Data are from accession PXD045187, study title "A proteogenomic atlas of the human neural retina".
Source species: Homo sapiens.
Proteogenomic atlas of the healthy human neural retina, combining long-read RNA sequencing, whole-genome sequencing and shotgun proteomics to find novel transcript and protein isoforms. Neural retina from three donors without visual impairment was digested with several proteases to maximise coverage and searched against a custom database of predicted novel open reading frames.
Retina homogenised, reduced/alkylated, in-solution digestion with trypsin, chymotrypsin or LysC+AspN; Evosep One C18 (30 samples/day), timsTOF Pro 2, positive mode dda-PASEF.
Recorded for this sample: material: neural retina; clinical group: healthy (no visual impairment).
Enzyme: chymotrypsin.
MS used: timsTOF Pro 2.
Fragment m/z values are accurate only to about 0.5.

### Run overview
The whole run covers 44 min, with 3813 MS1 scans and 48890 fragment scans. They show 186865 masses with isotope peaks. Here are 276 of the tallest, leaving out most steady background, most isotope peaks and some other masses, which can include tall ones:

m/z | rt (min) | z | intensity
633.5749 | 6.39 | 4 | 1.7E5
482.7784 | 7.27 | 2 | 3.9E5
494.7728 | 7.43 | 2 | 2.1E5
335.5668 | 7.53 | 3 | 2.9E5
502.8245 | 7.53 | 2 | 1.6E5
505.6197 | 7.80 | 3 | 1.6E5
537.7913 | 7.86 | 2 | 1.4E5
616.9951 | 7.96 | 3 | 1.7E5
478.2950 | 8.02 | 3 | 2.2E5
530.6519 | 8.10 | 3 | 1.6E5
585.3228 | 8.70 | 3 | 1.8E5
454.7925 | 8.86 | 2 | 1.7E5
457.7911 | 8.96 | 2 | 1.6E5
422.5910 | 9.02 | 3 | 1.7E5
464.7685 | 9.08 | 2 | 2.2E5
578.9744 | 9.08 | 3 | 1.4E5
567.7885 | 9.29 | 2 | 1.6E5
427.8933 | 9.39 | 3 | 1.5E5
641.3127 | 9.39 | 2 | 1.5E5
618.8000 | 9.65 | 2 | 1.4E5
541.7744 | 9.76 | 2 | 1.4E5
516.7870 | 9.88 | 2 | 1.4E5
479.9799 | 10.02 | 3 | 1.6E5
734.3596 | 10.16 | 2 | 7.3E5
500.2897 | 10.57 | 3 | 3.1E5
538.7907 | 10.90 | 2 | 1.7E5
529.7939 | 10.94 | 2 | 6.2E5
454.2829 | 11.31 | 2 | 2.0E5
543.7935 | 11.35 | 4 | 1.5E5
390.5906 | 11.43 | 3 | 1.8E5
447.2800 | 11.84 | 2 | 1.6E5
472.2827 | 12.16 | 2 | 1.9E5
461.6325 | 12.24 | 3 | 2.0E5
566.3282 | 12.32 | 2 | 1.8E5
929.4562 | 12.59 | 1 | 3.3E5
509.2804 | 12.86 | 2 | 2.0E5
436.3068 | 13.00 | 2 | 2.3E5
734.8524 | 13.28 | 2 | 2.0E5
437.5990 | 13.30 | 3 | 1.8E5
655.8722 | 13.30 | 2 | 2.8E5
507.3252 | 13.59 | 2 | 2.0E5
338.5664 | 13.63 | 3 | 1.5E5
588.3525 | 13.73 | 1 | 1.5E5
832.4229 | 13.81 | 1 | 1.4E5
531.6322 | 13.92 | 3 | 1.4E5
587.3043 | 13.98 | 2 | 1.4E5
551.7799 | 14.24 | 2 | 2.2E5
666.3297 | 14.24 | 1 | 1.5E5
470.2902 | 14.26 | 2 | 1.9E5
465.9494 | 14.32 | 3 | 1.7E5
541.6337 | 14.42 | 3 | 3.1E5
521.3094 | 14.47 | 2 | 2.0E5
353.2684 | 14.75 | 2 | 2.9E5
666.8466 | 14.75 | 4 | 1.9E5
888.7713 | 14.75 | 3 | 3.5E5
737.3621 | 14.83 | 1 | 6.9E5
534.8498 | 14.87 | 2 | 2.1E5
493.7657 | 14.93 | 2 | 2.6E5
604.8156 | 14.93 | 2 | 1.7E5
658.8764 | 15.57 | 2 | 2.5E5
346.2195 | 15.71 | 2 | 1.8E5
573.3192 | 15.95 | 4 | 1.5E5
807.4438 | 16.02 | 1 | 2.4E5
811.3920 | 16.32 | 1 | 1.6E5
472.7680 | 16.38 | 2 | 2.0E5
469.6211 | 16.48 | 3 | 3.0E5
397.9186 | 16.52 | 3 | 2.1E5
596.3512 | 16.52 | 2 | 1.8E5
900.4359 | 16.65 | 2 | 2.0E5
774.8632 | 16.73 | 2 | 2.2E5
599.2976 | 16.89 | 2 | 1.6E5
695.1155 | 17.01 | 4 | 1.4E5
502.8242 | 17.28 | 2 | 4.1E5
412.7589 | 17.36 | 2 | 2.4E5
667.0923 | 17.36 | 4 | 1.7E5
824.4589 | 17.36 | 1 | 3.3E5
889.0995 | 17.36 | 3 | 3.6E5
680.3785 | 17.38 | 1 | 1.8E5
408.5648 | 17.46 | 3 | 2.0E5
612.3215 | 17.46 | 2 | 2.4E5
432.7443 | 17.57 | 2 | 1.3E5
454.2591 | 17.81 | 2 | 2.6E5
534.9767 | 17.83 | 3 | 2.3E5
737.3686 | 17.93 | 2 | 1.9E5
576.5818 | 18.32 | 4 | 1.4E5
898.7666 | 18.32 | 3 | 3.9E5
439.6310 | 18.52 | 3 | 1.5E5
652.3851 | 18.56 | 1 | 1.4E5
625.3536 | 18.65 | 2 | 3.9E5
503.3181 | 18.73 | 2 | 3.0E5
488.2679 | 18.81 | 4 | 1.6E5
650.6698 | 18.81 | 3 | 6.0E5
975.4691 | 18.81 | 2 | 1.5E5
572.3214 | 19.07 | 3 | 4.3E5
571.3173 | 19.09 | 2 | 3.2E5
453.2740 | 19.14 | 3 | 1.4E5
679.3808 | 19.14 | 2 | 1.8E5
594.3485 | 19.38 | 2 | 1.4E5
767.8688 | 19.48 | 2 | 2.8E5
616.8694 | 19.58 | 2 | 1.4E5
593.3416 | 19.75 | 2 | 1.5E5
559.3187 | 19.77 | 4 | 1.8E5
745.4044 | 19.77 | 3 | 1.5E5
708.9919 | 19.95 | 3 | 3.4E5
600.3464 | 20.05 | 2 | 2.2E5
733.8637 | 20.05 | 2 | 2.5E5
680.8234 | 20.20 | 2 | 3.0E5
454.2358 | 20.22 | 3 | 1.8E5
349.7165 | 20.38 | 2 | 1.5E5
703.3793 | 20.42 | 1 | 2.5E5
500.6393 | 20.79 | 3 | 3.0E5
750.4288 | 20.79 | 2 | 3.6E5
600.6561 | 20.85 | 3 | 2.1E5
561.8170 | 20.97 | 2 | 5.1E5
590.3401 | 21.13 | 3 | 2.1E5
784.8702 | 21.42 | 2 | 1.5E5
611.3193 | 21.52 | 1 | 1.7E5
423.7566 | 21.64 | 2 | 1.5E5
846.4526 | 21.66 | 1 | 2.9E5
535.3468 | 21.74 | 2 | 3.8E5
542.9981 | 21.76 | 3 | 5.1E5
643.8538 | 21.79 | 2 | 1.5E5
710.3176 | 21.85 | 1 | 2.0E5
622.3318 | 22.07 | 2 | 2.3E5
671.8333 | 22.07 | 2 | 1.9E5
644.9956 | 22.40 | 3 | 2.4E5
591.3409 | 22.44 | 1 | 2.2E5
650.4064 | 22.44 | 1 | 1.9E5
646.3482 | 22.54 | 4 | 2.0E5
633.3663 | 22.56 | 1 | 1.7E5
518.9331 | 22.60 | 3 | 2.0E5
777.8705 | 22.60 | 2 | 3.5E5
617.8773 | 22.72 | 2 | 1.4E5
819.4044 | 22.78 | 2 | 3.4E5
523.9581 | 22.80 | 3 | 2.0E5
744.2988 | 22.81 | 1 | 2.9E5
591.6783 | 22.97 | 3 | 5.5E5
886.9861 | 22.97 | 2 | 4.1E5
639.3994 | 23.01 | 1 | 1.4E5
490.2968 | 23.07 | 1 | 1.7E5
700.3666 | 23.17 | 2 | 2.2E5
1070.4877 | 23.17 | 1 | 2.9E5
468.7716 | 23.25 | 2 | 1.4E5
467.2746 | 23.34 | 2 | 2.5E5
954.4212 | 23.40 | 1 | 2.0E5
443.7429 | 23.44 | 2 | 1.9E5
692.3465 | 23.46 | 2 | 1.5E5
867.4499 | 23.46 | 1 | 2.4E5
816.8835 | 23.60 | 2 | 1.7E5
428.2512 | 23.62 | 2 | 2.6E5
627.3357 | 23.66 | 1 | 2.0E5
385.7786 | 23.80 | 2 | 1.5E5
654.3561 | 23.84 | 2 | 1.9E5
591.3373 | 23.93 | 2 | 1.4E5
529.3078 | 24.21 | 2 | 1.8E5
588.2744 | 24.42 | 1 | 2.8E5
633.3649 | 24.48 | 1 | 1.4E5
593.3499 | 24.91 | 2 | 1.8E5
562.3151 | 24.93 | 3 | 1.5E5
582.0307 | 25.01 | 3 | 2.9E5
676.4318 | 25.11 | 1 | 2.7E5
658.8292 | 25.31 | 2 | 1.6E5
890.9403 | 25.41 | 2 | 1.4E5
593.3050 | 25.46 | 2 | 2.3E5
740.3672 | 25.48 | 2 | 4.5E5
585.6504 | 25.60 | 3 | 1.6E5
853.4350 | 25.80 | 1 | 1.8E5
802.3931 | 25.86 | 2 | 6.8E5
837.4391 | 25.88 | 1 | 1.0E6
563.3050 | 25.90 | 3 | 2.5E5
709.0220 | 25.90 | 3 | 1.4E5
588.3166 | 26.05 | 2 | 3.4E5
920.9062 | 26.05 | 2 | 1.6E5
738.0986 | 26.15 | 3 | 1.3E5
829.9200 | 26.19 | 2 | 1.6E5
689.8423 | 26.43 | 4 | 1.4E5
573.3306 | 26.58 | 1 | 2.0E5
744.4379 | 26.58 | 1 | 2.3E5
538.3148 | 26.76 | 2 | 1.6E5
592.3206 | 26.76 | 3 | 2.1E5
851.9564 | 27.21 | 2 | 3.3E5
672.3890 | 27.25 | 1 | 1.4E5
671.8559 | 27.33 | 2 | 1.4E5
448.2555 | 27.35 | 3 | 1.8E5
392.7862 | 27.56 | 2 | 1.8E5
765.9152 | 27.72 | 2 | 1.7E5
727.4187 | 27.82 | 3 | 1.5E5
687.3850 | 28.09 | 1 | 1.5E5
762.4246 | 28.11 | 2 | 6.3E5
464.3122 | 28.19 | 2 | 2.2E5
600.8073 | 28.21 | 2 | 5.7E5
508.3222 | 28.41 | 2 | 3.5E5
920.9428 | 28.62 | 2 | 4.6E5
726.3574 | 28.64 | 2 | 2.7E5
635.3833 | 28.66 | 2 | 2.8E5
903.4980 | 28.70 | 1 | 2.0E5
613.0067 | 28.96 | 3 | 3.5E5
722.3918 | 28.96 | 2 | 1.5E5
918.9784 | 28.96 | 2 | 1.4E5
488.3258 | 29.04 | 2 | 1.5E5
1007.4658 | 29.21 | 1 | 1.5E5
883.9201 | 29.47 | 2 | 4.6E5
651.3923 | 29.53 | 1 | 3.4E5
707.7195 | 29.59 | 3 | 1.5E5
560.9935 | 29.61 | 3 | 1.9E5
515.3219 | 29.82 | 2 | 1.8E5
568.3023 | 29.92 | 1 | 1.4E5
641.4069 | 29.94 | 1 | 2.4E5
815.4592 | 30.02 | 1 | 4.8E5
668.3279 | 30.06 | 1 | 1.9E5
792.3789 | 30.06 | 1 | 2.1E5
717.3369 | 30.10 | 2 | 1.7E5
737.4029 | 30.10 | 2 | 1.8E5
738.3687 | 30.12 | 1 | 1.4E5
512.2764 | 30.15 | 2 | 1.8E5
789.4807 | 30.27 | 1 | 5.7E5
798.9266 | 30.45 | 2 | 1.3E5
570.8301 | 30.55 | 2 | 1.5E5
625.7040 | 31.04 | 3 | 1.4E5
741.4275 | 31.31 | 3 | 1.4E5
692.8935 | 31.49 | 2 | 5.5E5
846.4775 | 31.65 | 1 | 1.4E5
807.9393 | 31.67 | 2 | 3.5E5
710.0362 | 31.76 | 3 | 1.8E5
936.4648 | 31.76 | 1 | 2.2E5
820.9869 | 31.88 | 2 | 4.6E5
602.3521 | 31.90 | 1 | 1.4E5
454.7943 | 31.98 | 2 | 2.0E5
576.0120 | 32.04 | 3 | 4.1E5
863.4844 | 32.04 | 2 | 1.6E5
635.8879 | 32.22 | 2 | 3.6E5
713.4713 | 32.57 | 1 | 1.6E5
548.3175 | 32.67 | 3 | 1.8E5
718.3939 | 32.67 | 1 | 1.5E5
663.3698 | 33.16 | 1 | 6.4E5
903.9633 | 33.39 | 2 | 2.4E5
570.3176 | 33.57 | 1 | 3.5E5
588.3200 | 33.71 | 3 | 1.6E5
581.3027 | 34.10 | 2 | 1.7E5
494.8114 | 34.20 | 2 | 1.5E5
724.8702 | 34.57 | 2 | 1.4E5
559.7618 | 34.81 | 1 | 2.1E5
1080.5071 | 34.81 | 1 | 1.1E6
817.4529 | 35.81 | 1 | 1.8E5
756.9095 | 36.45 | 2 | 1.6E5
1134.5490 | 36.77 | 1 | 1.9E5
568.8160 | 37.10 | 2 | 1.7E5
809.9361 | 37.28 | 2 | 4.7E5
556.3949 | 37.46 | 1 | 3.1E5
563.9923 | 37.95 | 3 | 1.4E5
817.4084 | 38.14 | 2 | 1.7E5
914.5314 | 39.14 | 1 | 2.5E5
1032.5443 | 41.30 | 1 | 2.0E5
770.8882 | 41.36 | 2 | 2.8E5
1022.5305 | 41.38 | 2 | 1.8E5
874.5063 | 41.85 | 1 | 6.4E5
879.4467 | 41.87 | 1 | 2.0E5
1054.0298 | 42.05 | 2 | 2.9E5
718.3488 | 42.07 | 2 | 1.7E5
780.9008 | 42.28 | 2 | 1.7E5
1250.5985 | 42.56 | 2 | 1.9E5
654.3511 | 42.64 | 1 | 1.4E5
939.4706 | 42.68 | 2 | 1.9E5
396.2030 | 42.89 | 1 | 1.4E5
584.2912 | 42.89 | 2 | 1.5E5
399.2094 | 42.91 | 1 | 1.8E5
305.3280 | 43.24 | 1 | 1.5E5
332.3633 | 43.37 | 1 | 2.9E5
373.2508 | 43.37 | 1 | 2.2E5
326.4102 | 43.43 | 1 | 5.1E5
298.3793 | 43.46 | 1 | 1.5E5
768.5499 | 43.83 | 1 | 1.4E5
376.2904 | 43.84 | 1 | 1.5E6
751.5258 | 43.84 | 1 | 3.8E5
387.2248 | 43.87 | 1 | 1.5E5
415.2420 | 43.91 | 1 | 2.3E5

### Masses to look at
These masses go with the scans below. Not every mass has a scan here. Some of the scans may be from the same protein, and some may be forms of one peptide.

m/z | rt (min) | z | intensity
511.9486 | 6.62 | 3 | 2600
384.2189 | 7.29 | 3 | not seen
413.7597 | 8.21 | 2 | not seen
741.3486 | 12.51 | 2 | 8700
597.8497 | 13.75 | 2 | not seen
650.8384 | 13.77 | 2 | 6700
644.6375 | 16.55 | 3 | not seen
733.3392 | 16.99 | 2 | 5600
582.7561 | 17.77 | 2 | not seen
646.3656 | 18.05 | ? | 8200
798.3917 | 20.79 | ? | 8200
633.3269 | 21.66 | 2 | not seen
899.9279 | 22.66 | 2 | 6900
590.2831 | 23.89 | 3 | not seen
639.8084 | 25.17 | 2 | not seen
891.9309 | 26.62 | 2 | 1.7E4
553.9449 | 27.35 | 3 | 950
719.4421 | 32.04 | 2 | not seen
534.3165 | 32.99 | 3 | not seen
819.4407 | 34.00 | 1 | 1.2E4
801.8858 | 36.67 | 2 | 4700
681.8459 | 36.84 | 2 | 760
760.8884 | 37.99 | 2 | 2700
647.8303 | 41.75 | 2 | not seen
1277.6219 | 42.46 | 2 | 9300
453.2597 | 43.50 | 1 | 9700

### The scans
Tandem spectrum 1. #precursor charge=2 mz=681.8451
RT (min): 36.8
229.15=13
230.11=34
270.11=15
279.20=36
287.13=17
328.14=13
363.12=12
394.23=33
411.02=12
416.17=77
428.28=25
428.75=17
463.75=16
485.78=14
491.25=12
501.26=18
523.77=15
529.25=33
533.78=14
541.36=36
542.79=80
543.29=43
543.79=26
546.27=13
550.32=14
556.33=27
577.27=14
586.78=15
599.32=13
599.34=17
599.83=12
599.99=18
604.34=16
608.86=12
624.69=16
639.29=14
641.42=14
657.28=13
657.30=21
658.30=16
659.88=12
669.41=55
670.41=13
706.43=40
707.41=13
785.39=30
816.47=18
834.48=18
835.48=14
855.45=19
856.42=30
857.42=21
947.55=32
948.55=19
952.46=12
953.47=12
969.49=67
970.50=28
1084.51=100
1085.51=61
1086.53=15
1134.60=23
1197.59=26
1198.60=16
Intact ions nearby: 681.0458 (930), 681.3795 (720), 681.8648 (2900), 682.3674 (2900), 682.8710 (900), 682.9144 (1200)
Matched peaks: 279.20 -> y2; 394.23 -> y3; 706.43 -> y6; 834.48 -> y7; 947.55 -> y8; 230.11 -> b2; 287.13 -> b3; 416.17 -> b4; 529.25 -> b5; 657.30 -> b6; 785.39 -> b7; 856.42 -> b8; 969.49 -> b9; 1084.51 -> b10; 542.79 -> b10^2+; 1197.59 -> b11; 816.47 -> y7-H2O; 270.11 -> b3-NH3; 639.29 -> b6-H2O; 952.46 -> b9-NH3; 501.26 -> a5; 707.41 -> y6 isotope; 857.42 -> b8 isotope; 948.55 -> y8 isotope; 970.50 -> b9 isotope; 1085.51 -> b10 isotope; 1198.60 -> b11 isotope
Likeliest peptide: NDGELQKAIDLF (very high, 99%)
Source protein: Hsc70-interacting protein (ST13, P50502) (or a close relative)

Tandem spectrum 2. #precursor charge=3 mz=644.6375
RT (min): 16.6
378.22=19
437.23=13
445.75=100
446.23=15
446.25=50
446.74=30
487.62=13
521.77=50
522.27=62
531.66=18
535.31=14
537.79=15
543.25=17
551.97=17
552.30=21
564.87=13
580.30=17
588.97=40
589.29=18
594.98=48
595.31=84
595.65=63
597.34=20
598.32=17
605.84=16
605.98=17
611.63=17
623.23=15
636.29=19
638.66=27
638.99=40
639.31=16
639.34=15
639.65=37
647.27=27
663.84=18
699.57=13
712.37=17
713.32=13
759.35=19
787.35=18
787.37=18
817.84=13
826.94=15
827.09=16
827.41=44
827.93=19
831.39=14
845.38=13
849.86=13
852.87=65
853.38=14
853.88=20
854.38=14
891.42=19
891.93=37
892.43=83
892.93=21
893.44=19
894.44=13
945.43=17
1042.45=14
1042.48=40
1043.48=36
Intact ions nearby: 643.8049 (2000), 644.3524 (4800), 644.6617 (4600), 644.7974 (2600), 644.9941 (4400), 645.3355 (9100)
Matched peaks: 759.35 -> y6; 945.43 -> y8; 1042.48 -> y9; 521.77 -> y9^2+; 787.37 -> y13^2+; 852.87 -> y14^2+; 647.27 -> b5; 445.75 -> b7^2+; 537.79 -> b9^2+; 712.37 -> b12^2+; 827.41 -> b14^2+; 891.93 -> b15^2+; 595.31 -> b15^3+; 638.99 -> precursor-H2O^3+
Likeliest peptide: VKMC[Carbamidomethyl]KQDPSVLHTEEM (very high, 99%)
Source protein: Hsc70-interacting protein (ST13, P50502) (or a close relative)

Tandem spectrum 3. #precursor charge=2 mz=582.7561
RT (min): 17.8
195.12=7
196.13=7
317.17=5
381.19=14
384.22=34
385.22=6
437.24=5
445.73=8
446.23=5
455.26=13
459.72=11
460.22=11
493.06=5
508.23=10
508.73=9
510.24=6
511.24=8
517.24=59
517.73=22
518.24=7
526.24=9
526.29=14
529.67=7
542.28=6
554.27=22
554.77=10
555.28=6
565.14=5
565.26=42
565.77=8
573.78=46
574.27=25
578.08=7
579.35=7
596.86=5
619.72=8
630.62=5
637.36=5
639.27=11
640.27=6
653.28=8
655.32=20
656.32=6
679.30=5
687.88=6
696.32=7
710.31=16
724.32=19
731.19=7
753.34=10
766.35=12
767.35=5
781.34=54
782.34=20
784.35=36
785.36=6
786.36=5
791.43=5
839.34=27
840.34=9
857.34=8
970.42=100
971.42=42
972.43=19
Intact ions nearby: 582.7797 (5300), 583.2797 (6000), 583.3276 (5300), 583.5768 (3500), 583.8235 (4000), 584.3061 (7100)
Matched peaks: 384.22 -> y3; 455.26 -> y4; 526.29 -> y5; 655.32 -> y6; 784.35 -> y7; 970.42 -> y8; 554.27 -> y9^2+; 195.12 -> b2; 381.19 -> b3; 510.24 -> b4; 639.27 -> b5; 710.31 -> b6; 781.34 -> b7; 459.72 -> b8^2+; 517.24 -> b9^2+; 437.24 -> y4-H2O; 508.23 -> y5-H2O; 637.36 -> y6-H2O; 766.35 -> y7-H2O; 753.34 -> a7; 573.78 -> precursor-H2O^2+; 385.22 -> y3 isotope; 640.27 -> b5 isotope; 656.32 -> y6 isotope; 767.35 -> y7-H2O isotope; 782.34 -> b7 isotope; 785.36 -> y7 isotope; 971.42 -> y8 isotope
Likeliest peptide: GHWEEAAHDL (very high, 99%)
Source protein: Hsc70-interacting protein (ST13, P50502) (or a close relative)

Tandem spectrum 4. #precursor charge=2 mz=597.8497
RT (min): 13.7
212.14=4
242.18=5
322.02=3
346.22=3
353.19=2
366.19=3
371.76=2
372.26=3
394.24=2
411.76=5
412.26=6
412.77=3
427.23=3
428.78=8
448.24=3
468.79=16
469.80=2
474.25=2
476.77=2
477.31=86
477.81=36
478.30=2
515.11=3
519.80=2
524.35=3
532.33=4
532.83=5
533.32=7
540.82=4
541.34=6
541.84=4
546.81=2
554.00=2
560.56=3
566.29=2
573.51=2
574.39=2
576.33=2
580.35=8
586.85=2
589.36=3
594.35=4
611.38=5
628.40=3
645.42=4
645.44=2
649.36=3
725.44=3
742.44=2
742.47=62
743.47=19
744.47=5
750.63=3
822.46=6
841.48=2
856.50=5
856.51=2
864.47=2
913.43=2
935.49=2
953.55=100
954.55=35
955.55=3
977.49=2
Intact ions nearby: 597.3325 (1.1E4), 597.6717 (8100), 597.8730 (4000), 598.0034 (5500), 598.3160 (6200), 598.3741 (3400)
Matched peaks: 574.39 -> y5; 645.42 -> y6; 742.47 -> y7; 856.50 -> y8; 428.78 -> y8^2+; 953.55 -> y9; 477.31 -> y9^2+; 864.47 -> b8; 935.49 -> b9; 628.40 -> y6-NH3; 725.44 -> y7-NH3; 533.32 -> b5-NH3; 743.47 -> y7 isotope; 954.55 -> y9 isotope
Likeliest peptide: LQPNPASRAKL (very high, 99%)
Source protein: Endophilin-A1 (SH3GL2, Q99962) (or a close relative)

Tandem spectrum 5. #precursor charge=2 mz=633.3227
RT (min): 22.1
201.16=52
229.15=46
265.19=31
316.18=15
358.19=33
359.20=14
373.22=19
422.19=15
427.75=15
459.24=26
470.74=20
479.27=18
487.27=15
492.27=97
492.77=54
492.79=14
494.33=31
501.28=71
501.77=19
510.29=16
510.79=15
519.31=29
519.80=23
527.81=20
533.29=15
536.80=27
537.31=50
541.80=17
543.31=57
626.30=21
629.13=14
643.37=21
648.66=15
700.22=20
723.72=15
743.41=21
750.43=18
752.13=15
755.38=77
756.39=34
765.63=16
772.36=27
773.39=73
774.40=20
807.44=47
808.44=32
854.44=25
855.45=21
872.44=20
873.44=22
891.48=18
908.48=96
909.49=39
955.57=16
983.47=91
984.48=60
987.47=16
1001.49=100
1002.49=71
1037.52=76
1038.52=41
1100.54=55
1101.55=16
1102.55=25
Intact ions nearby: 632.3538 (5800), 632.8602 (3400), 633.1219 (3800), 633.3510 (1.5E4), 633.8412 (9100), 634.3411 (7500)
Matched peaks: 265.19 -> y2; 494.33 -> y4; 750.43 -> y6; 807.44 -> y7; 908.48 -> y8; 1037.52 -> y9; 519.31 -> y9^2+; 229.15 -> b2; 358.19 -> b3; 459.24 -> b4; 772.36 -> b7; 1001.49 -> b9; 501.28 -> b9^2+; 1100.54 -> b10; 891.48 -> y8-NH3; 626.30 -> b6-H2O; 983.47 -> b9-H2O; 201.16 -> a2; 872.44 -> a8; 909.49 -> y8 isotope; 984.48 -> b9-H2O isotope; 1002.49 -> b9 isotope; 1038.52 -> y9 isotope; 1101.55 -> b10 isotope
Likeliest peptide: DIETGQQKTVF (very high, 99%)
Source protein: Guanine nucleotide-binding protein G(I)/G(S)/G(T) subunit beta-3 (GNB3, P16520)

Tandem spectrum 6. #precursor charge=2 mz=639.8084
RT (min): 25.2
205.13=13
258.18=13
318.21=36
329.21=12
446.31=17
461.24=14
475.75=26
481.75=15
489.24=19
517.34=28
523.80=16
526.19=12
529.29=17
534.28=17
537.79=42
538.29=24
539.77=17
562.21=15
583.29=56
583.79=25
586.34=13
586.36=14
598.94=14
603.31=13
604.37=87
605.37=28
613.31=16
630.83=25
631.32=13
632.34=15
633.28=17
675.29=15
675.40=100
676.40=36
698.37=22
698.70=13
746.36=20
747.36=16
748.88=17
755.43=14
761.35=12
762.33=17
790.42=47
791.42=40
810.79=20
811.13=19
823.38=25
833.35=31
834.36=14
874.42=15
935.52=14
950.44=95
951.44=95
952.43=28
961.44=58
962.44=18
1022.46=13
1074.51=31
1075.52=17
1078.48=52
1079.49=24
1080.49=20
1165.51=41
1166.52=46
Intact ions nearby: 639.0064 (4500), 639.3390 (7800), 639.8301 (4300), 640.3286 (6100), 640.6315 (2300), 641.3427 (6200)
Matched peaks: 205.13 -> y1; 318.21 -> y2; 446.31 -> y3; 517.34 -> y4; 604.37 -> y5; 675.40 -> y6; 790.42 -> y7; 950.44 -> y8; 475.75 -> y8^2+; 1078.48 -> y10; 539.77 -> y10^2+; 1165.51 -> y11; 583.29 -> y11^2+; 258.18 -> b3; 329.21 -> b4; 489.24 -> b5; 675.29 -> b7; 762.33 -> b8; 833.35 -> b9; 961.44 -> b10; 1074.51 -> b11; 537.79 -> b11^2+; 586.36 -> y5-H2O; 461.24 -> a5; 630.83 -> precursor-H2O^2+; 605.37 -> y5 isotope; 676.40 -> y6 isotope; 834.36 -> b9 isotope; 962.44 -> b10 isotope; 1075.52 -> b11 isotope; 1079.49 -> y10 isotope
Likeliest peptide: ISGAC[Carbamidomethyl]DASAKLW (very high, 99%)
Source protein: Guanine nucleotide-binding protein G(I)/G(S)/G(T) subunit beta-3 (GNB3, P16520)

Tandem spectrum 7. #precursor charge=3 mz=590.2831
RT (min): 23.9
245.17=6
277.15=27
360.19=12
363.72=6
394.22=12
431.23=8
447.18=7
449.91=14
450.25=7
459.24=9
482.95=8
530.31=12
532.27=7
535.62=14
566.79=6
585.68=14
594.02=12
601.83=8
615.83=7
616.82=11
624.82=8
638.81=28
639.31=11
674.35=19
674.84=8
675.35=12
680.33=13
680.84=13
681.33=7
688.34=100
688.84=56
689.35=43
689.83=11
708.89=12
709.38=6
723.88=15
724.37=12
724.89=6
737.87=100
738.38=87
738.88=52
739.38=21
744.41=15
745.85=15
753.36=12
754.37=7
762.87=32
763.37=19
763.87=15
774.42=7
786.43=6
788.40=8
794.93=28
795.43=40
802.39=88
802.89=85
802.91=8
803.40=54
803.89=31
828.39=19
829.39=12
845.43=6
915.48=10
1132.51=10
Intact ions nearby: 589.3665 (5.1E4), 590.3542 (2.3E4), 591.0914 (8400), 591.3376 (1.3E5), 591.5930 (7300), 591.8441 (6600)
Matched peaks: 394.22 -> y3; 724.37 -> y6; 447.18 -> y12^3+; 762.87 -> y14^2+; 828.39 -> y15^2+; 245.17 -> b2; 360.19 -> b3; 431.23 -> b4; 638.81 -> b12^2+; 688.34 -> b13^2+; 737.87 -> b14^2+; 802.39 -> b15^2+; 277.15 -> y2-H2O; 532.27 -> a5
Likeliest peptide: LMDAEGKSRGC[Carbamidomethyl]AVVEF (very high, 99%)
Source protein: Heterogeneous nuclear ribonucleoprotein M (HNRNPM, P52272)

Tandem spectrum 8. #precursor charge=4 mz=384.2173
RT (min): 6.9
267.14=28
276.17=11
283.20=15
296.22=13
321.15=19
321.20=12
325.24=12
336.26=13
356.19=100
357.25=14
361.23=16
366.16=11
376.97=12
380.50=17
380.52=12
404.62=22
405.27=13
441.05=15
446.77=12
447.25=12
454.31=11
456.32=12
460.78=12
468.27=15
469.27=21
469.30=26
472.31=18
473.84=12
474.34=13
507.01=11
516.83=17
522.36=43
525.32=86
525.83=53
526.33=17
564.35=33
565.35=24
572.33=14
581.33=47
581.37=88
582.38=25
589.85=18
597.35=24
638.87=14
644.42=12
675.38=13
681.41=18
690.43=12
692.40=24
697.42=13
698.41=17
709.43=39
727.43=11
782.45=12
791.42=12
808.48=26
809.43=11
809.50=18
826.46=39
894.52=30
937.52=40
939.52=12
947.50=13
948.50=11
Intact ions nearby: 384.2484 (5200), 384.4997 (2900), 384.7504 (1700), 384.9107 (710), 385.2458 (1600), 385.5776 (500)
Matched peaks: 356.19 -> y3; 469.30 -> y4; 597.35 -> y5; 525.32 -> y9^2+; 638.87 -> y11^2+; 405.27 -> b7^2+; 937.52 -> b8; 267.14 -> y2-H2O; 564.35 -> b5-H2O
Likeliest peptide: KEVQPRAQKIAEH (very high, 99%)
Source protein: Hsc70-interacting protein (ST13, P50502) (or a close relative)

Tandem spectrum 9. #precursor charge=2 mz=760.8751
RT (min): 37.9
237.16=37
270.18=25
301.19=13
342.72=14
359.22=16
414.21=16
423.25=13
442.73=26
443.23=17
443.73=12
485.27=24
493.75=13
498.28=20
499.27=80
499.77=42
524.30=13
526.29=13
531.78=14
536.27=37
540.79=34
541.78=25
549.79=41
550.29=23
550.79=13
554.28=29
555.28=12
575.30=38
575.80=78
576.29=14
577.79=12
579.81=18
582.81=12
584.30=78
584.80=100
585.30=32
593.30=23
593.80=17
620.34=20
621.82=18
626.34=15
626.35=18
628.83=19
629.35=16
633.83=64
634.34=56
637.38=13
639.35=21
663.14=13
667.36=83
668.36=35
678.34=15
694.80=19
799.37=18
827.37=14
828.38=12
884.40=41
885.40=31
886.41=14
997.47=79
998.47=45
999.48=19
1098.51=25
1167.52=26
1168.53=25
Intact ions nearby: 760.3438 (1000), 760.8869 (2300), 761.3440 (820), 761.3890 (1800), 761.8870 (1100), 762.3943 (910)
Matched peaks: 237.16 -> y2; 423.25 -> y4; 524.30 -> y5; 637.38 -> y6; 554.28 -> b5; 667.36 -> b6; 827.37 -> b7; 414.21 -> b7^2+; 884.40 -> b8; 442.73 -> b8^2+; 997.47 -> b9; 499.27 -> b9^2+; 1098.51 -> b10; 549.79 -> b10^2+; 593.30 -> b11^2+; 678.34 -> b13^2+; 536.27 -> b5-H2O; 526.29 -> a5; 639.35 -> a6; 799.37 -> a7; 1167.52 -> y11 or b11-H2O; 555.28 -> b5 isotope; 668.36 -> b6 isotope; 998.47 -> b9 isotope
Likeliest peptide: SHESIIC[Carbamidomethyl]GITSVAF (very high, 99%)
Source protein: Guanine nucleotide-binding protein G(I)/G(S)/G(T) subunit beta-3 (GNB3, P16520)

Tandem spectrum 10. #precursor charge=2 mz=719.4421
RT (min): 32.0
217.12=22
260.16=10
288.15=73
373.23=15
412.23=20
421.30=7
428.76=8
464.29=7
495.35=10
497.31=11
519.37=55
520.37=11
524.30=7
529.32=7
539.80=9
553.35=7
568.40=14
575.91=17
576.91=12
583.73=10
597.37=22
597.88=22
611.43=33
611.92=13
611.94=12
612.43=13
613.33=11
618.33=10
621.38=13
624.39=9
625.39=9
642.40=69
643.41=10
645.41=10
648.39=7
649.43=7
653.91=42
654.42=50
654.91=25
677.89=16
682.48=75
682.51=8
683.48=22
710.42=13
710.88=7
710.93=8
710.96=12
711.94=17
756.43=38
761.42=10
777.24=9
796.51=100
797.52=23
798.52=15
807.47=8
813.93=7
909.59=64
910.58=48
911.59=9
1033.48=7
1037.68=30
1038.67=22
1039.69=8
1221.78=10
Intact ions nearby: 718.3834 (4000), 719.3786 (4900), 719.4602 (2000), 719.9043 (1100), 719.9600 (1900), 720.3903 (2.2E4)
Matched peaks: 682.48 -> y6; 796.51 -> y7; 909.59 -> y8; 1037.68 -> y9; 519.37 -> y9^2+; 575.91 -> y10^2+; 1221.78 -> y11; 611.43 -> y11^2+; 217.12 -> b2; 288.15 -> b3; 529.32 -> b5; 642.40 -> b6; 756.43 -> b7; 597.37 -> b11^2+; 653.91 -> b12^2+; 568.40 -> y5-NH3; 624.39 -> b6-H2O; 260.16 -> a3; 373.23 -> a4; 710.42 -> precursor-H2O^2+; 643.41 -> b6 isotope; 797.52 -> y7 isotope; 1038.67 -> y9 isotope
Likeliest peptide: TDAIKLNPRLAIL (very high, 99%)
Source protein: Hsc70-interacting protein (ST13, P50502) (or a close relative)

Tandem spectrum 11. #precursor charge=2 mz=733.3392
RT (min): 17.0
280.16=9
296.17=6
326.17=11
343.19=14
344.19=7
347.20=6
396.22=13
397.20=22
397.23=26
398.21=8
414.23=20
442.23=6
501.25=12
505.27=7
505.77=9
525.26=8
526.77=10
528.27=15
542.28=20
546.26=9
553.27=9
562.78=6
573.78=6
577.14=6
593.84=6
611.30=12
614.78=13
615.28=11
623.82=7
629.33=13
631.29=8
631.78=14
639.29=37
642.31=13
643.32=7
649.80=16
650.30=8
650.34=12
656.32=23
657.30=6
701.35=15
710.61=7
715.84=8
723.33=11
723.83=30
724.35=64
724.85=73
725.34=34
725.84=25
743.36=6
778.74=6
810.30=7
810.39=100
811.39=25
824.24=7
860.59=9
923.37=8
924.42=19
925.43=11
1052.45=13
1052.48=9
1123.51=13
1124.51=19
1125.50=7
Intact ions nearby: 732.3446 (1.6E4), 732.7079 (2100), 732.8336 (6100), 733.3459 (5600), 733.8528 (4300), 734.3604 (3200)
Matched peaks: 528.27 -> y4; 642.31 -> y5; 810.39 -> y7; 924.42 -> y8; 1052.48 -> y9; 526.77 -> y9^2+; 1123.51 -> y10; 343.19 -> b3; 414.23 -> b4; 542.28 -> b5; 656.32 -> b6; 326.17 -> b3-NH3; 396.22 -> b4-H2O; 525.26 -> b5-NH3; 639.29 -> b6-NH3; 397.20 -> y3 or b4-NH3; 724.35 -> precursor-H2O^2+; 643.32 -> y5 isotope; 657.30 -> b6 isotope; 811.39 -> y7 isotope; 925.43 -> y8 isotope
Likeliest peptide: QDVAQNPANMSKY (very high, 99%)
Source protein: Hsc70-interacting protein (ST13, P50502) (or a close relative)

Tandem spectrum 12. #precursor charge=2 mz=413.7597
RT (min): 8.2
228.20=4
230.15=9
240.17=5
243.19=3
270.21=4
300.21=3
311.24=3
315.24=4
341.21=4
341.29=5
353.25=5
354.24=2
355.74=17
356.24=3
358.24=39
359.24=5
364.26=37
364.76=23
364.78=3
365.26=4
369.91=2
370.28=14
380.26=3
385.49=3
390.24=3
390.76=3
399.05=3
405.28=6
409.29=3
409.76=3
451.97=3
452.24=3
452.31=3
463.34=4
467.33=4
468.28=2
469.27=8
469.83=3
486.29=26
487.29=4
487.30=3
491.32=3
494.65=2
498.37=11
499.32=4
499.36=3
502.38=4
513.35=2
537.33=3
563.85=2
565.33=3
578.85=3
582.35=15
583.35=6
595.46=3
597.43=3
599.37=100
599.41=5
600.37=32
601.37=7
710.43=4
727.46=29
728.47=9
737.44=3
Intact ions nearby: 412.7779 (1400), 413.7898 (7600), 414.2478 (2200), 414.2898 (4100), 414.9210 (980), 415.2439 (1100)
Matched peaks: 230.15 -> y2; 358.24 -> y3; 486.29 -> y4; 599.37 -> y5; 727.46 -> y6; 364.26 -> y6^2+; 228.20 -> b2; 341.29 -> b3; 597.43 -> b5; 582.35 -> y5-NH3; 710.43 -> y6-NH3; 452.31 -> b4-NH3; 469.27 -> b4 or y4-NH3; 359.24 -> y3 isotope; 487.29 -> y4 isotope; 583.35 -> y5-NH3 isotope; 728.47 -> y6 isotope
Likeliest peptide: VKLQKPN (very high, 99%)
Source protein: Hsc70-interacting protein (ST13, P50502) (or a close relative)

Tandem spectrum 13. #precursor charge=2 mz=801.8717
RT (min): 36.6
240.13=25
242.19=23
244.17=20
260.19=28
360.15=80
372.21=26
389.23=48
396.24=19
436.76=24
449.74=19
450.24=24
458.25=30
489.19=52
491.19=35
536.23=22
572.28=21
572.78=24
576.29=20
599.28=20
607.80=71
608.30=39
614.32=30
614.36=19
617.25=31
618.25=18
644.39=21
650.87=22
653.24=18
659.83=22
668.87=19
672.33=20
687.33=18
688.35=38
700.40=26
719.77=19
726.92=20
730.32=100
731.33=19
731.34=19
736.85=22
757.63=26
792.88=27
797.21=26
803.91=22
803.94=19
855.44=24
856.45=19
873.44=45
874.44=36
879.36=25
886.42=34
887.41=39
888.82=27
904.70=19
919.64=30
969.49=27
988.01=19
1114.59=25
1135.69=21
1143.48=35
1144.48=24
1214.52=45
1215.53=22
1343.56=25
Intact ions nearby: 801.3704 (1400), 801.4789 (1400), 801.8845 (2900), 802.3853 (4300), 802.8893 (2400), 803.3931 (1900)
Matched peaks: 260.19 -> y2; 389.23 -> y3; 873.44 -> y7; 1114.59 -> y9; 360.15 -> b3; 489.19 -> b4; 617.25 -> b5; 730.32 -> b6; 886.42 -> b7; 1143.48 -> b9; 1214.52 -> b10; 607.80 -> b10^2+; 1343.56 -> b11; 672.33 -> b11^2+; 242.19 -> y2-H2O; 372.21 -> y3-NH3; 855.44 -> y7-H2O; 969.49 -> y8-NH3; 599.28 -> b5-H2O; 572.28 -> y5-NH3 or b9^2+; 792.88 -> precursor-H2O^2+; 731.33 -> b6 isotope; 1144.48 -> b9 isotope; 1215.53 -> b10 isotope
Likeliest peptide: [Acetyl]-GEMEQLRQEAEQL (very high, 99%)
Source protein: Guanine nucleotide-binding protein G(I)/G(S)/G(T) subunit beta-3 (GNB3, P16520)

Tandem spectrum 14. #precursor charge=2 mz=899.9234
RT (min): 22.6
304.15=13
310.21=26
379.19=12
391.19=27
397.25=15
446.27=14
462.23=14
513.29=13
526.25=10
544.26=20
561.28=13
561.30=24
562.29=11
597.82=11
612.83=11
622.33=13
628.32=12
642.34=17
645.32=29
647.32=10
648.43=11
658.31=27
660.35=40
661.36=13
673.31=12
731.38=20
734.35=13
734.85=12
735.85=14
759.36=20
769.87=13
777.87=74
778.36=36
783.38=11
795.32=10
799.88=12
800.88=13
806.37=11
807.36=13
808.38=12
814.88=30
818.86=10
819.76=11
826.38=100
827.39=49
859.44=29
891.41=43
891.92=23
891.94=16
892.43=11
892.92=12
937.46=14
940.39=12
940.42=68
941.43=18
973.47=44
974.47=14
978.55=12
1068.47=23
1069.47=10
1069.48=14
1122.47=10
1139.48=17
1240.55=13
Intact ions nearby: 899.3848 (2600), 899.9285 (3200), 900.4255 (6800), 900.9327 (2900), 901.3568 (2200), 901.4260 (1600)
Matched peaks: 310.21 -> y2; 397.25 -> y3; 658.31 -> y5; 826.38 -> y7; 940.42 -> y8; 1068.47 -> y9; 1139.48 -> y10; 814.88 -> y14^2+; 446.27 -> b4; 561.30 -> b5; 660.35 -> b6; 731.38 -> b7; 859.44 -> b8; 973.47 -> b9; 379.19 -> y3-H2O; 526.25 -> y4-H2O; 1122.47 -> y10-NH3; 642.34 -> b6-H2O; 544.26 -> y4 or b5-NH3; 891.41 -> precursor-H2O^2+; 562.29 -> b5 isotope; 661.36 -> b6 isotope; 827.39 -> y7 isotope; 941.43 -> y8 isotope; 974.47 -> b9 isotope; 1069.47 -> y9 isotope
Likeliest peptide: VAFQDVAQNPANM[Oxidation]SKY (very high, 99%)
Source protein: Hsc70-interacting protein (ST13, P50502) (or a close relative)

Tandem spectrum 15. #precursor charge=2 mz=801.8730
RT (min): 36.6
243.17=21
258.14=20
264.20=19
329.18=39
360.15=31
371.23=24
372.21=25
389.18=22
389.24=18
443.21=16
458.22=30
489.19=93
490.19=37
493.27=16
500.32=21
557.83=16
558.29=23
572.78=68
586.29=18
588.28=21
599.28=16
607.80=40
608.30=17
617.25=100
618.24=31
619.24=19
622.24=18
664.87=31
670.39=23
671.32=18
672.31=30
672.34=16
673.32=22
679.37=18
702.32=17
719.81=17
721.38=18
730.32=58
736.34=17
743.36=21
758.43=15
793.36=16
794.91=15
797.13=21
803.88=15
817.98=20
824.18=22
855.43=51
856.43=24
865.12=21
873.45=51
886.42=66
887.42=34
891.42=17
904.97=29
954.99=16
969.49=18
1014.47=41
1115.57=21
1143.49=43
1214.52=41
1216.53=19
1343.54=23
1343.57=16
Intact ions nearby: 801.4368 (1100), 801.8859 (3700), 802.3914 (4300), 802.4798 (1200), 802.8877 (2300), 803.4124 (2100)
The same precursor as scan 13 and at about the same time. Shared peaks include that scan's b7, b9, b10, b10^2+, b11, b11^2+, y3 and y7.
Matched peaks: 389.18 -> y3; 873.45 -> y7; 557.83 -> y9^2+; 622.24 -> y10^2+; 360.15 -> b3; 489.19 -> b4; 617.25 -> b5; 730.32 -> b6; 886.42 -> b7; 1014.47 -> b8; 1143.49 -> b9; 1214.52 -> b10; 607.80 -> b10^2+; 1343.54 -> b11; 672.31 -> b11^2+; 736.34 -> b12^2+; 243.17 -> y2-NH3; 371.23 -> y3-H2O; 372.21 -> y3-NH3; 443.21 -> y4-NH3; 969.49 -> y8-NH3; 599.28 -> b5-H2O; 702.32 -> a6; 1115.57 -> a9; 490.19 -> b4 isotope; 618.24 -> b5 isotope; 887.42 -> b7 isotope
Likeliest peptide: [Acetyl]-GEMEQLRQEAEQL (very high, 99%)
Source protein: Guanine nucleotide-binding protein G(I)/G(S)/G(T) subunit beta-3 (GNB3, P16520)

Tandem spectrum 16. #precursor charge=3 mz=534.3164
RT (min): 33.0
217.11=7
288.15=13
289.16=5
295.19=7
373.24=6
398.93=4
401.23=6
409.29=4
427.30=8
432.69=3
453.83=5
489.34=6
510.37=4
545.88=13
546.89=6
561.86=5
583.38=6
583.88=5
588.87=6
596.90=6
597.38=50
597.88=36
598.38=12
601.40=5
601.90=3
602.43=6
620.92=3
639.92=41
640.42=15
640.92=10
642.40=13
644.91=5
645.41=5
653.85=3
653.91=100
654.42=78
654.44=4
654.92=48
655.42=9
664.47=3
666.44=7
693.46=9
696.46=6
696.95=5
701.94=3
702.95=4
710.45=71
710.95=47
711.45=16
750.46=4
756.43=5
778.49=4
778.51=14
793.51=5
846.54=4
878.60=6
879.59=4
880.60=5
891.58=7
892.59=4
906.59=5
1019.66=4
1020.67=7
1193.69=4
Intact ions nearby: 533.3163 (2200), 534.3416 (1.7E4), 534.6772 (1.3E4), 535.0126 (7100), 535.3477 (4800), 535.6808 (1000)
Compared with scan 10, this peptide measures about 163.06 Da heavier. The peaks in common include scan 10's b2, b3, b6, b7, b11^2+ and b12^2+.
Matched peaks: 295.19 -> y2; 750.46 -> y13^2+; 217.11 -> b2; 288.15 -> b3; 401.23 -> b4; 642.40 -> b6; 756.43 -> b7; 427.30 -> b8^2+; 561.86 -> b10^2+; 1193.69 -> b11; 597.38 -> b11^2+; 653.91 -> b12^2+; 710.45 -> b13^2+
Likeliest peptide: TDAIKLNPRLAILY (very high, 99%)
Source protein: Hsc70-interacting protein (ST13, P50502) (or a close relative)

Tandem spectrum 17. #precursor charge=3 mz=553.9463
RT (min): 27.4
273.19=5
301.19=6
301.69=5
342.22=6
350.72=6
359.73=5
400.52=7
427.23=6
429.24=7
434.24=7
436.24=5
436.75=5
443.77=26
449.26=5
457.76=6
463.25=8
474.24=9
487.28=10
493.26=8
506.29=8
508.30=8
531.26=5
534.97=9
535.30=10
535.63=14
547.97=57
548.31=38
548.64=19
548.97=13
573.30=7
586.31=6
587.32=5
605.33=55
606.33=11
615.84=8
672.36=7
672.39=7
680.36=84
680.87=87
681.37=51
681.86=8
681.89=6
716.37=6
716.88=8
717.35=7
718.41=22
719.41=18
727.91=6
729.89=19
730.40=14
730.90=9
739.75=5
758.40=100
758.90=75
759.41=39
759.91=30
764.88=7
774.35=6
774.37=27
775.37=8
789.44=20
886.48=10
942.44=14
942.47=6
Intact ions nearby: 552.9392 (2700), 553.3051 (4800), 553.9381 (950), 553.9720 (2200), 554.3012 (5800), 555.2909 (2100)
Matched peaks: 605.33 -> y5; 718.41 -> y6; 789.44 -> y7; 886.48 -> y8; 443.77 -> y8^2+; 615.84 -> y11^2+; 680.36 -> y12^2+; 729.89 -> y13^2+; 487.28 -> y13^3+; 758.40 -> y14^2+; 535.30 -> y15^3+; 301.19 -> b4; 586.31 -> b6; 717.35 -> b7; 774.37 -> b8; 436.24 -> b9^2+; 942.44 -> b10; 764.88 -> b15^2+; 273.19 -> a4; 547.97 -> precursor-H2O^3+; 606.33 -> y5 isotope; 775.37 -> b8 isotope
Likeliest peptide: GSGVERMGPAIERMGL (very high, 99%)
Source protein: Heterogeneous nuclear ribonucleoprotein M (HNRNPM, P52272)

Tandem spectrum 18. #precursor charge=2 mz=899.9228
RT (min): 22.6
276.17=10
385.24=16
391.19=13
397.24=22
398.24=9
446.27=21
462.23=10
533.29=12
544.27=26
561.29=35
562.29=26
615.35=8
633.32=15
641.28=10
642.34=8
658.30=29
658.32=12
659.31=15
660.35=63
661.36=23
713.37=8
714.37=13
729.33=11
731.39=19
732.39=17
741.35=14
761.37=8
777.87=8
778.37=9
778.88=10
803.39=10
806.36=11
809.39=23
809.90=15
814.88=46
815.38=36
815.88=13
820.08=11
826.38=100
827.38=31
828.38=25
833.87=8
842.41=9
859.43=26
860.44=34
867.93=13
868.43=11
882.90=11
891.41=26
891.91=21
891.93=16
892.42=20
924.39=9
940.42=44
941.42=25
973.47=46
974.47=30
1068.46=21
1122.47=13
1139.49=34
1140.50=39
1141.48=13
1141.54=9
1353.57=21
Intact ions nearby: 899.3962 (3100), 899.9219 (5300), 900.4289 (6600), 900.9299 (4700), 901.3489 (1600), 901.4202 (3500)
The same precursor as scan 14 and at about the same time. The peaks in common include that scan's b9, y3, y5, y7, y8, y9, y10 and y14^2+.
Matched peaks: 397.24 -> y3; 658.30 -> y5; 729.33 -> y6; 826.38 -> y7; 940.42 -> y8; 1068.46 -> y9; 1139.49 -> y10; 1353.57 -> y12; 741.35 -> y13^2+; 814.88 -> y14^2+; 446.27 -> b4; 561.29 -> b5; 660.35 -> b6; 731.39 -> b7; 859.43 -> b8; 973.47 -> b9; 641.28 -> y5-NH3; 1122.47 -> y10-NH3; 713.37 -> b7-H2O; 714.37 -> b7-NH3; 842.41 -> b8-NH3; 533.29 -> a5; 544.27 -> y4 or b5-NH3; 809.39 -> y7-NH3 or b15^2+; 661.36 -> b6 isotope; 827.38 -> y7 isotope; 941.42 -> y8 isotope; 974.47 -> b9 isotope
Likeliest peptide: VAFQDVAQNPANM[Oxidation]SKY (very high, 99%)
Source protein: Hsc70-interacting protein (ST13, P50502) (or a close relative)

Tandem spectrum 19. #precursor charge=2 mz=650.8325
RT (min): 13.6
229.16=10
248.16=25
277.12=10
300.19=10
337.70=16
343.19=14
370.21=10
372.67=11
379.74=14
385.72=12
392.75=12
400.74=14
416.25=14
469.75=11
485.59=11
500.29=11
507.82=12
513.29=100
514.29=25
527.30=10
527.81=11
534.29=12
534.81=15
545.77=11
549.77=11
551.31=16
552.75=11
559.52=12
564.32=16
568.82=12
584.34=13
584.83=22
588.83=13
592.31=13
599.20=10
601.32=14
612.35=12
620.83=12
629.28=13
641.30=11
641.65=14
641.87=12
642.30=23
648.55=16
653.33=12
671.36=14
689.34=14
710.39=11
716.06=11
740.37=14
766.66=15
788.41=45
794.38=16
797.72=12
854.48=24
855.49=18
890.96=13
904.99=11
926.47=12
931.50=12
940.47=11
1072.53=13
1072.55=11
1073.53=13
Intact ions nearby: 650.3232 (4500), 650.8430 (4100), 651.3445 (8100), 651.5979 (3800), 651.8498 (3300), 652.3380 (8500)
Matched peaks: 248.16 -> y2; 416.25 -> y4; 513.29 -> y5; 612.35 -> y6; 740.37 -> y7; 854.48 -> y9; 1072.53 -> y11; 601.32 -> y12^2+; 229.16 -> b2; 689.34 -> b7; 788.41 -> b8; 671.36 -> b7-H2O; 641.87 -> precursor-H2O^2+; 514.29 -> y5 isotope
Likeliest peptide: VESMGGKVPPATQ (very high, 99%)
Source protein: Hsc70-interacting protein (ST13, P50502) (or a close relative)

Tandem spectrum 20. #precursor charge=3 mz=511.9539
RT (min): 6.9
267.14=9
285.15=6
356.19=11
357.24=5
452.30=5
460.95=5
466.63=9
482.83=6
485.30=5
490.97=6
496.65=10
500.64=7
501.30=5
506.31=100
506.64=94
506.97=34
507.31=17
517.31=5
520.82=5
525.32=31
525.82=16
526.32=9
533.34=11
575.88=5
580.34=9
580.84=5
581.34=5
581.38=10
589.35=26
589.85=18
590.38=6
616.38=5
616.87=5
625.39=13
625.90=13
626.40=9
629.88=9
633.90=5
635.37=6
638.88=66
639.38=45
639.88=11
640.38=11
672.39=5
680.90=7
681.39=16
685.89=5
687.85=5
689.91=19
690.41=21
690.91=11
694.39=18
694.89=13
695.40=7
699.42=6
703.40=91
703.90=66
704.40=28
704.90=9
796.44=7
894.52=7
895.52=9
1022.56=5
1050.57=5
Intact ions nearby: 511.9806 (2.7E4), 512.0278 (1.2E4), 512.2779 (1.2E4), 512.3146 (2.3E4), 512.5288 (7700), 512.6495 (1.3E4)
The same neutral mass as scan 8, in a different charge state and at about the same time. The peaks in common include that scan's y3, y9^2+ and y11^2+.
Matched peaks: 285.15 -> y2; 356.19 -> y3; 796.44 -> y7; 525.32 -> y9^2+; 589.35 -> y10^2+; 638.88 -> y11^2+; 703.40 -> y12^2+; 485.30 -> b4; 533.34 -> b9^2+; 625.39 -> b11^2+; 689.91 -> b12^2+; 267.14 -> y2-H2O; 629.88 -> y11-H2O^2+; 694.39 -> y12-H2O^2+; 580.34 -> y5-NH3 or y10-H2O^2+; 506.31 -> precursor-H2O^3+
Likeliest peptide: KEVQPRAQKIAEH (very high, 99%)
Source protein: Hsc70-interacting protein (ST13, P50502) (or a close relative)

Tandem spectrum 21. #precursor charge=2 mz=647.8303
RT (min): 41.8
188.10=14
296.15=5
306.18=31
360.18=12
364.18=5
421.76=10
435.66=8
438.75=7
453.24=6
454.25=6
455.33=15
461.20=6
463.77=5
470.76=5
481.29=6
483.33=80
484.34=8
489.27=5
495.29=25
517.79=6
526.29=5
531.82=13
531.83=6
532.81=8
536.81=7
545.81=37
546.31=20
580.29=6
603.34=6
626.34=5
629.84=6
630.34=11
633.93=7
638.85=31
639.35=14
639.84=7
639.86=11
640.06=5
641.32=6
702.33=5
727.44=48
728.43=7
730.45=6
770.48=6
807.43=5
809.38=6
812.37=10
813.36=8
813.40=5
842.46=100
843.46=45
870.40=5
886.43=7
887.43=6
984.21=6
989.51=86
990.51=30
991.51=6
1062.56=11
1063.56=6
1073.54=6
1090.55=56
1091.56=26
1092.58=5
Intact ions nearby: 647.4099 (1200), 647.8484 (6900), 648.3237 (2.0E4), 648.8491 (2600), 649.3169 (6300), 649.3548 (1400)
Matched peaks: 306.18 -> y2; 453.24 -> y3; 812.37 -> y6; 483.33 -> b4; 580.29 -> b5; 727.44 -> b6; 842.46 -> b7; 421.76 -> b7^2+; 989.51 -> b8; 495.29 -> b8^2+; 1090.55 -> b9; 545.81 -> b9^2+; 188.10 -> y1-NH3; 1073.54 -> b9-NH3; 455.33 -> a4; 1062.56 -> a9; 638.85 -> precursor-H2O^2+; 484.34 -> b4 isotope; 728.43 -> b6 isotope; 843.46 -> b7 isotope; 990.51 -> b8 isotope; 1091.56 -> b9 isotope
Likeliest peptide: VRNLPFDFTW (very high, 99%)
Source protein: Heterogeneous nuclear ribonucleoprotein M (HNRNPM, P52272)

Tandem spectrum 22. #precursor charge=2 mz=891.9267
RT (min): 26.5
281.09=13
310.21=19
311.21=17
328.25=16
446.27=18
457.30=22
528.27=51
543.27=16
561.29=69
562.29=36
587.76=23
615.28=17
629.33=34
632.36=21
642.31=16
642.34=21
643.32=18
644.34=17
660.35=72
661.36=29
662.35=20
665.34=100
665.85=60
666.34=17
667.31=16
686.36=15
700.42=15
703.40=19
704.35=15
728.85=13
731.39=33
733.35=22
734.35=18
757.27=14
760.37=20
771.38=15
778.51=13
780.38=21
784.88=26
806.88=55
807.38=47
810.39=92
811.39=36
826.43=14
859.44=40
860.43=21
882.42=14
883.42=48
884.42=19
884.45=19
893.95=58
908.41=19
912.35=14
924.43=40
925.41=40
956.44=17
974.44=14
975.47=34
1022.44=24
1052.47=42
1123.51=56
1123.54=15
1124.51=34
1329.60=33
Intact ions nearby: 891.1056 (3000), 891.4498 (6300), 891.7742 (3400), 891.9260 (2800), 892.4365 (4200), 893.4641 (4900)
Against scan 18, the neutral mass is about 15.99 Da lighter. Shared peaks include scan 18's b4, b5, b6, b7 and b8. Moved by the same mass, divided by the ion's charge: scan 18's y7 to 810.39, y8 to 924.43, y9 to 1052.47, y10 to 1123.51, y13^2+ to 733.35.
Matched peaks: 310.21 -> y2; 528.27 -> y4; 810.39 -> y7; 924.43 -> y8; 1052.47 -> y9; 1123.51 -> y10; 733.35 -> y13^2+; 806.88 -> y14^2+; 446.27 -> b4; 561.29 -> b5; 660.35 -> b6; 731.39 -> b7; 859.44 -> b8; 543.27 -> b5-H2O; 956.44 -> b9-NH3; 632.36 -> a6; 703.40 -> a7; 642.31 -> y5 or b6-H2O; 883.42 -> precursor-H2O^2+; 661.36 -> b6 isotope; 811.39 -> y7 isotope; 860.43 -> b8 isotope
Likeliest peptide: VAFQDVAQNPANMSKY (very high, 99%)
Source protein: Hsc70-interacting protein (ST13, P50502) (or a close relative)

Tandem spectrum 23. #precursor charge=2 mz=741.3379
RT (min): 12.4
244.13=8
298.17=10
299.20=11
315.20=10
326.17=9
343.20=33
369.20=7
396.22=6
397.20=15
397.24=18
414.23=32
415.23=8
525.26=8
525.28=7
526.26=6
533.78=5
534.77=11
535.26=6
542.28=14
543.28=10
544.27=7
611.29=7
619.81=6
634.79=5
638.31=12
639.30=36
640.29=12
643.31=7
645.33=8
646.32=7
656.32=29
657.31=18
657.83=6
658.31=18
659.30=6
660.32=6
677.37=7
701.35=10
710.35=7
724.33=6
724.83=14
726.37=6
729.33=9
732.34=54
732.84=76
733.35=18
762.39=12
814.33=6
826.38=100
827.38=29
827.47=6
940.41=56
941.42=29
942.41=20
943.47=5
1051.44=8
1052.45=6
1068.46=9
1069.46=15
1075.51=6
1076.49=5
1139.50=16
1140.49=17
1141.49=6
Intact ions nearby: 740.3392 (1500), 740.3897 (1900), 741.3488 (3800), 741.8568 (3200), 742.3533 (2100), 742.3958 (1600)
Relative to scan 11, this peptide measures about 16.00 Da heavier. Shared peaks include that scan's b3, b4, b5 and b6. Shifted by that mass: that scan's y4 to 544.27, y5 to 658.31, y7 to 826.38, y8 to 940.41, y9 to 1068.46.
Matched peaks: 544.27 -> y4; 658.31 -> y5; 729.33 -> y6; 826.38 -> y7; 940.41 -> y8; 1068.46 -> y9; 534.77 -> y9^2+; 1139.50 -> y10; 619.81 -> y11^2+; 677.37 -> y12^2+; 244.13 -> b2; 343.20 -> b3; 414.23 -> b4; 542.28 -> b5; 656.32 -> b6; 1051.44 -> y9-NH3; 326.17 -> b3-NH3; 396.22 -> b4-H2O; 525.26 -> b5-NH3; 638.31 -> b6-H2O; 639.30 -> b6-NH3; 315.20 -> a3; 397.20 -> y3 or b4-NH3; 732.34 -> precursor-H2O^2+; 415.23 -> b4 isotope; 659.30 -> y5 isotope; 827.38 -> y7 isotope; 941.42 -> y8 isotope; 1052.45 -> y9-NH3 isotope
Likeliest peptide: QDVAQNPANM[Oxidation]SKY (very high, 99%)
Source protein: Hsc70-interacting protein (ST13, P50502) (or a close relative)

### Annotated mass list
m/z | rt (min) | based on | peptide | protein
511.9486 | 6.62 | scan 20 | KEVQPRAQKIAEH | ST13 (or a close relative)
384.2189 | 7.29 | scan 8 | KEVQPRAQKIAEH | ST13 (or a close relative)
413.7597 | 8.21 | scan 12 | VKLQKPN | ST13 (or a close relative)
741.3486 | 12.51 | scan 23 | QDVAQNPANM[Oxidation]SKY | ST13 (or a close relative)
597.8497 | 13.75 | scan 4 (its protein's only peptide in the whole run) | LQPNPASRAKL | SH3GL2 (or a close relative) (rests on one peptide)
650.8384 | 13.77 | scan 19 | VESMGGKVPPATQ | ST13 (or a close relative)
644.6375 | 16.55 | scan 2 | VKMC[Carbamidomethyl]KQDPSVLHTEEM | ST13 (or a close relative)
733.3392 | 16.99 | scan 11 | QDVAQNPANMSKY | ST13 (or a close relative)
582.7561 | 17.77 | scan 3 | GHWEEAAHDL | ST13 (or a close relative)
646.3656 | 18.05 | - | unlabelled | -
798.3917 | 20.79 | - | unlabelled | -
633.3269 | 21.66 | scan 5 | DIETGQQKTVF | GNB3
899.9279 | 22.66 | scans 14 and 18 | VAFQDVAQNPANM[Oxidation]SKY | ST13 (or a close relative)
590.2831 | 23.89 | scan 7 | LMDAEGKSRGC[Carbamidomethyl]AVVEF | HNRNPM
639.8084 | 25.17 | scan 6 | ISGAC[Carbamidomethyl]DASAKLW | GNB3
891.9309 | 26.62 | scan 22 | VAFQDVAQNPANMSKY | ST13 (or a close relative)
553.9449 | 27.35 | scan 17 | GSGVERMGPAIERMGL | HNRNPM
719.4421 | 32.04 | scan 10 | TDAIKLNPRLAIL | ST13 (or a close relative)
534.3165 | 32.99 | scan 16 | TDAIKLNPRLAILY | ST13 (or a close relative)
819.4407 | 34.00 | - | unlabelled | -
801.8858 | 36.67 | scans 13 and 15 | [Acetyl]-GEMEQLRQEAEQL | GNB3
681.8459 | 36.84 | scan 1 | NDGELQKAIDLF | ST13 (or a close relative)
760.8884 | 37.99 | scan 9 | SHESIIC[Carbamidomethyl]GITSVAF | GNB3
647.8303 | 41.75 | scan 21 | VRNLPFDFTW | HNRNPM
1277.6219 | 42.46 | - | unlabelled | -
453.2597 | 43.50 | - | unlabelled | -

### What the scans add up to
- Scans 1, 2, 3, 8, 10, 11, 12, 14, 16, 18, 19, 20, 22 and 23: 10 peptides of Hsc70-interacting protein (ST13, P50502). These scans cover residues 13-28, 35-47, 126-151, 159-165, 196-205, 222-234 and 333-348 of its 369 residues. Each could also come from a close relative.
- Scans 5, 6, 9, 13 and 15: 4 peptides of Guanine nucleotide-binding protein G(I)/G(S)/G(T) subunit beta-3 (GNB3, P16520). These scans cover residues 2-14, 170-180, 200-211 and 265-278 of its 340 residues.
- Scans 7, 17 and 21: 3 peptides of Heterogeneous nuclear ribonucleoprotein M (HNRNPM, P52272). These scans cover residues 104-119, 512-527 and 657-666 of its 730 residues.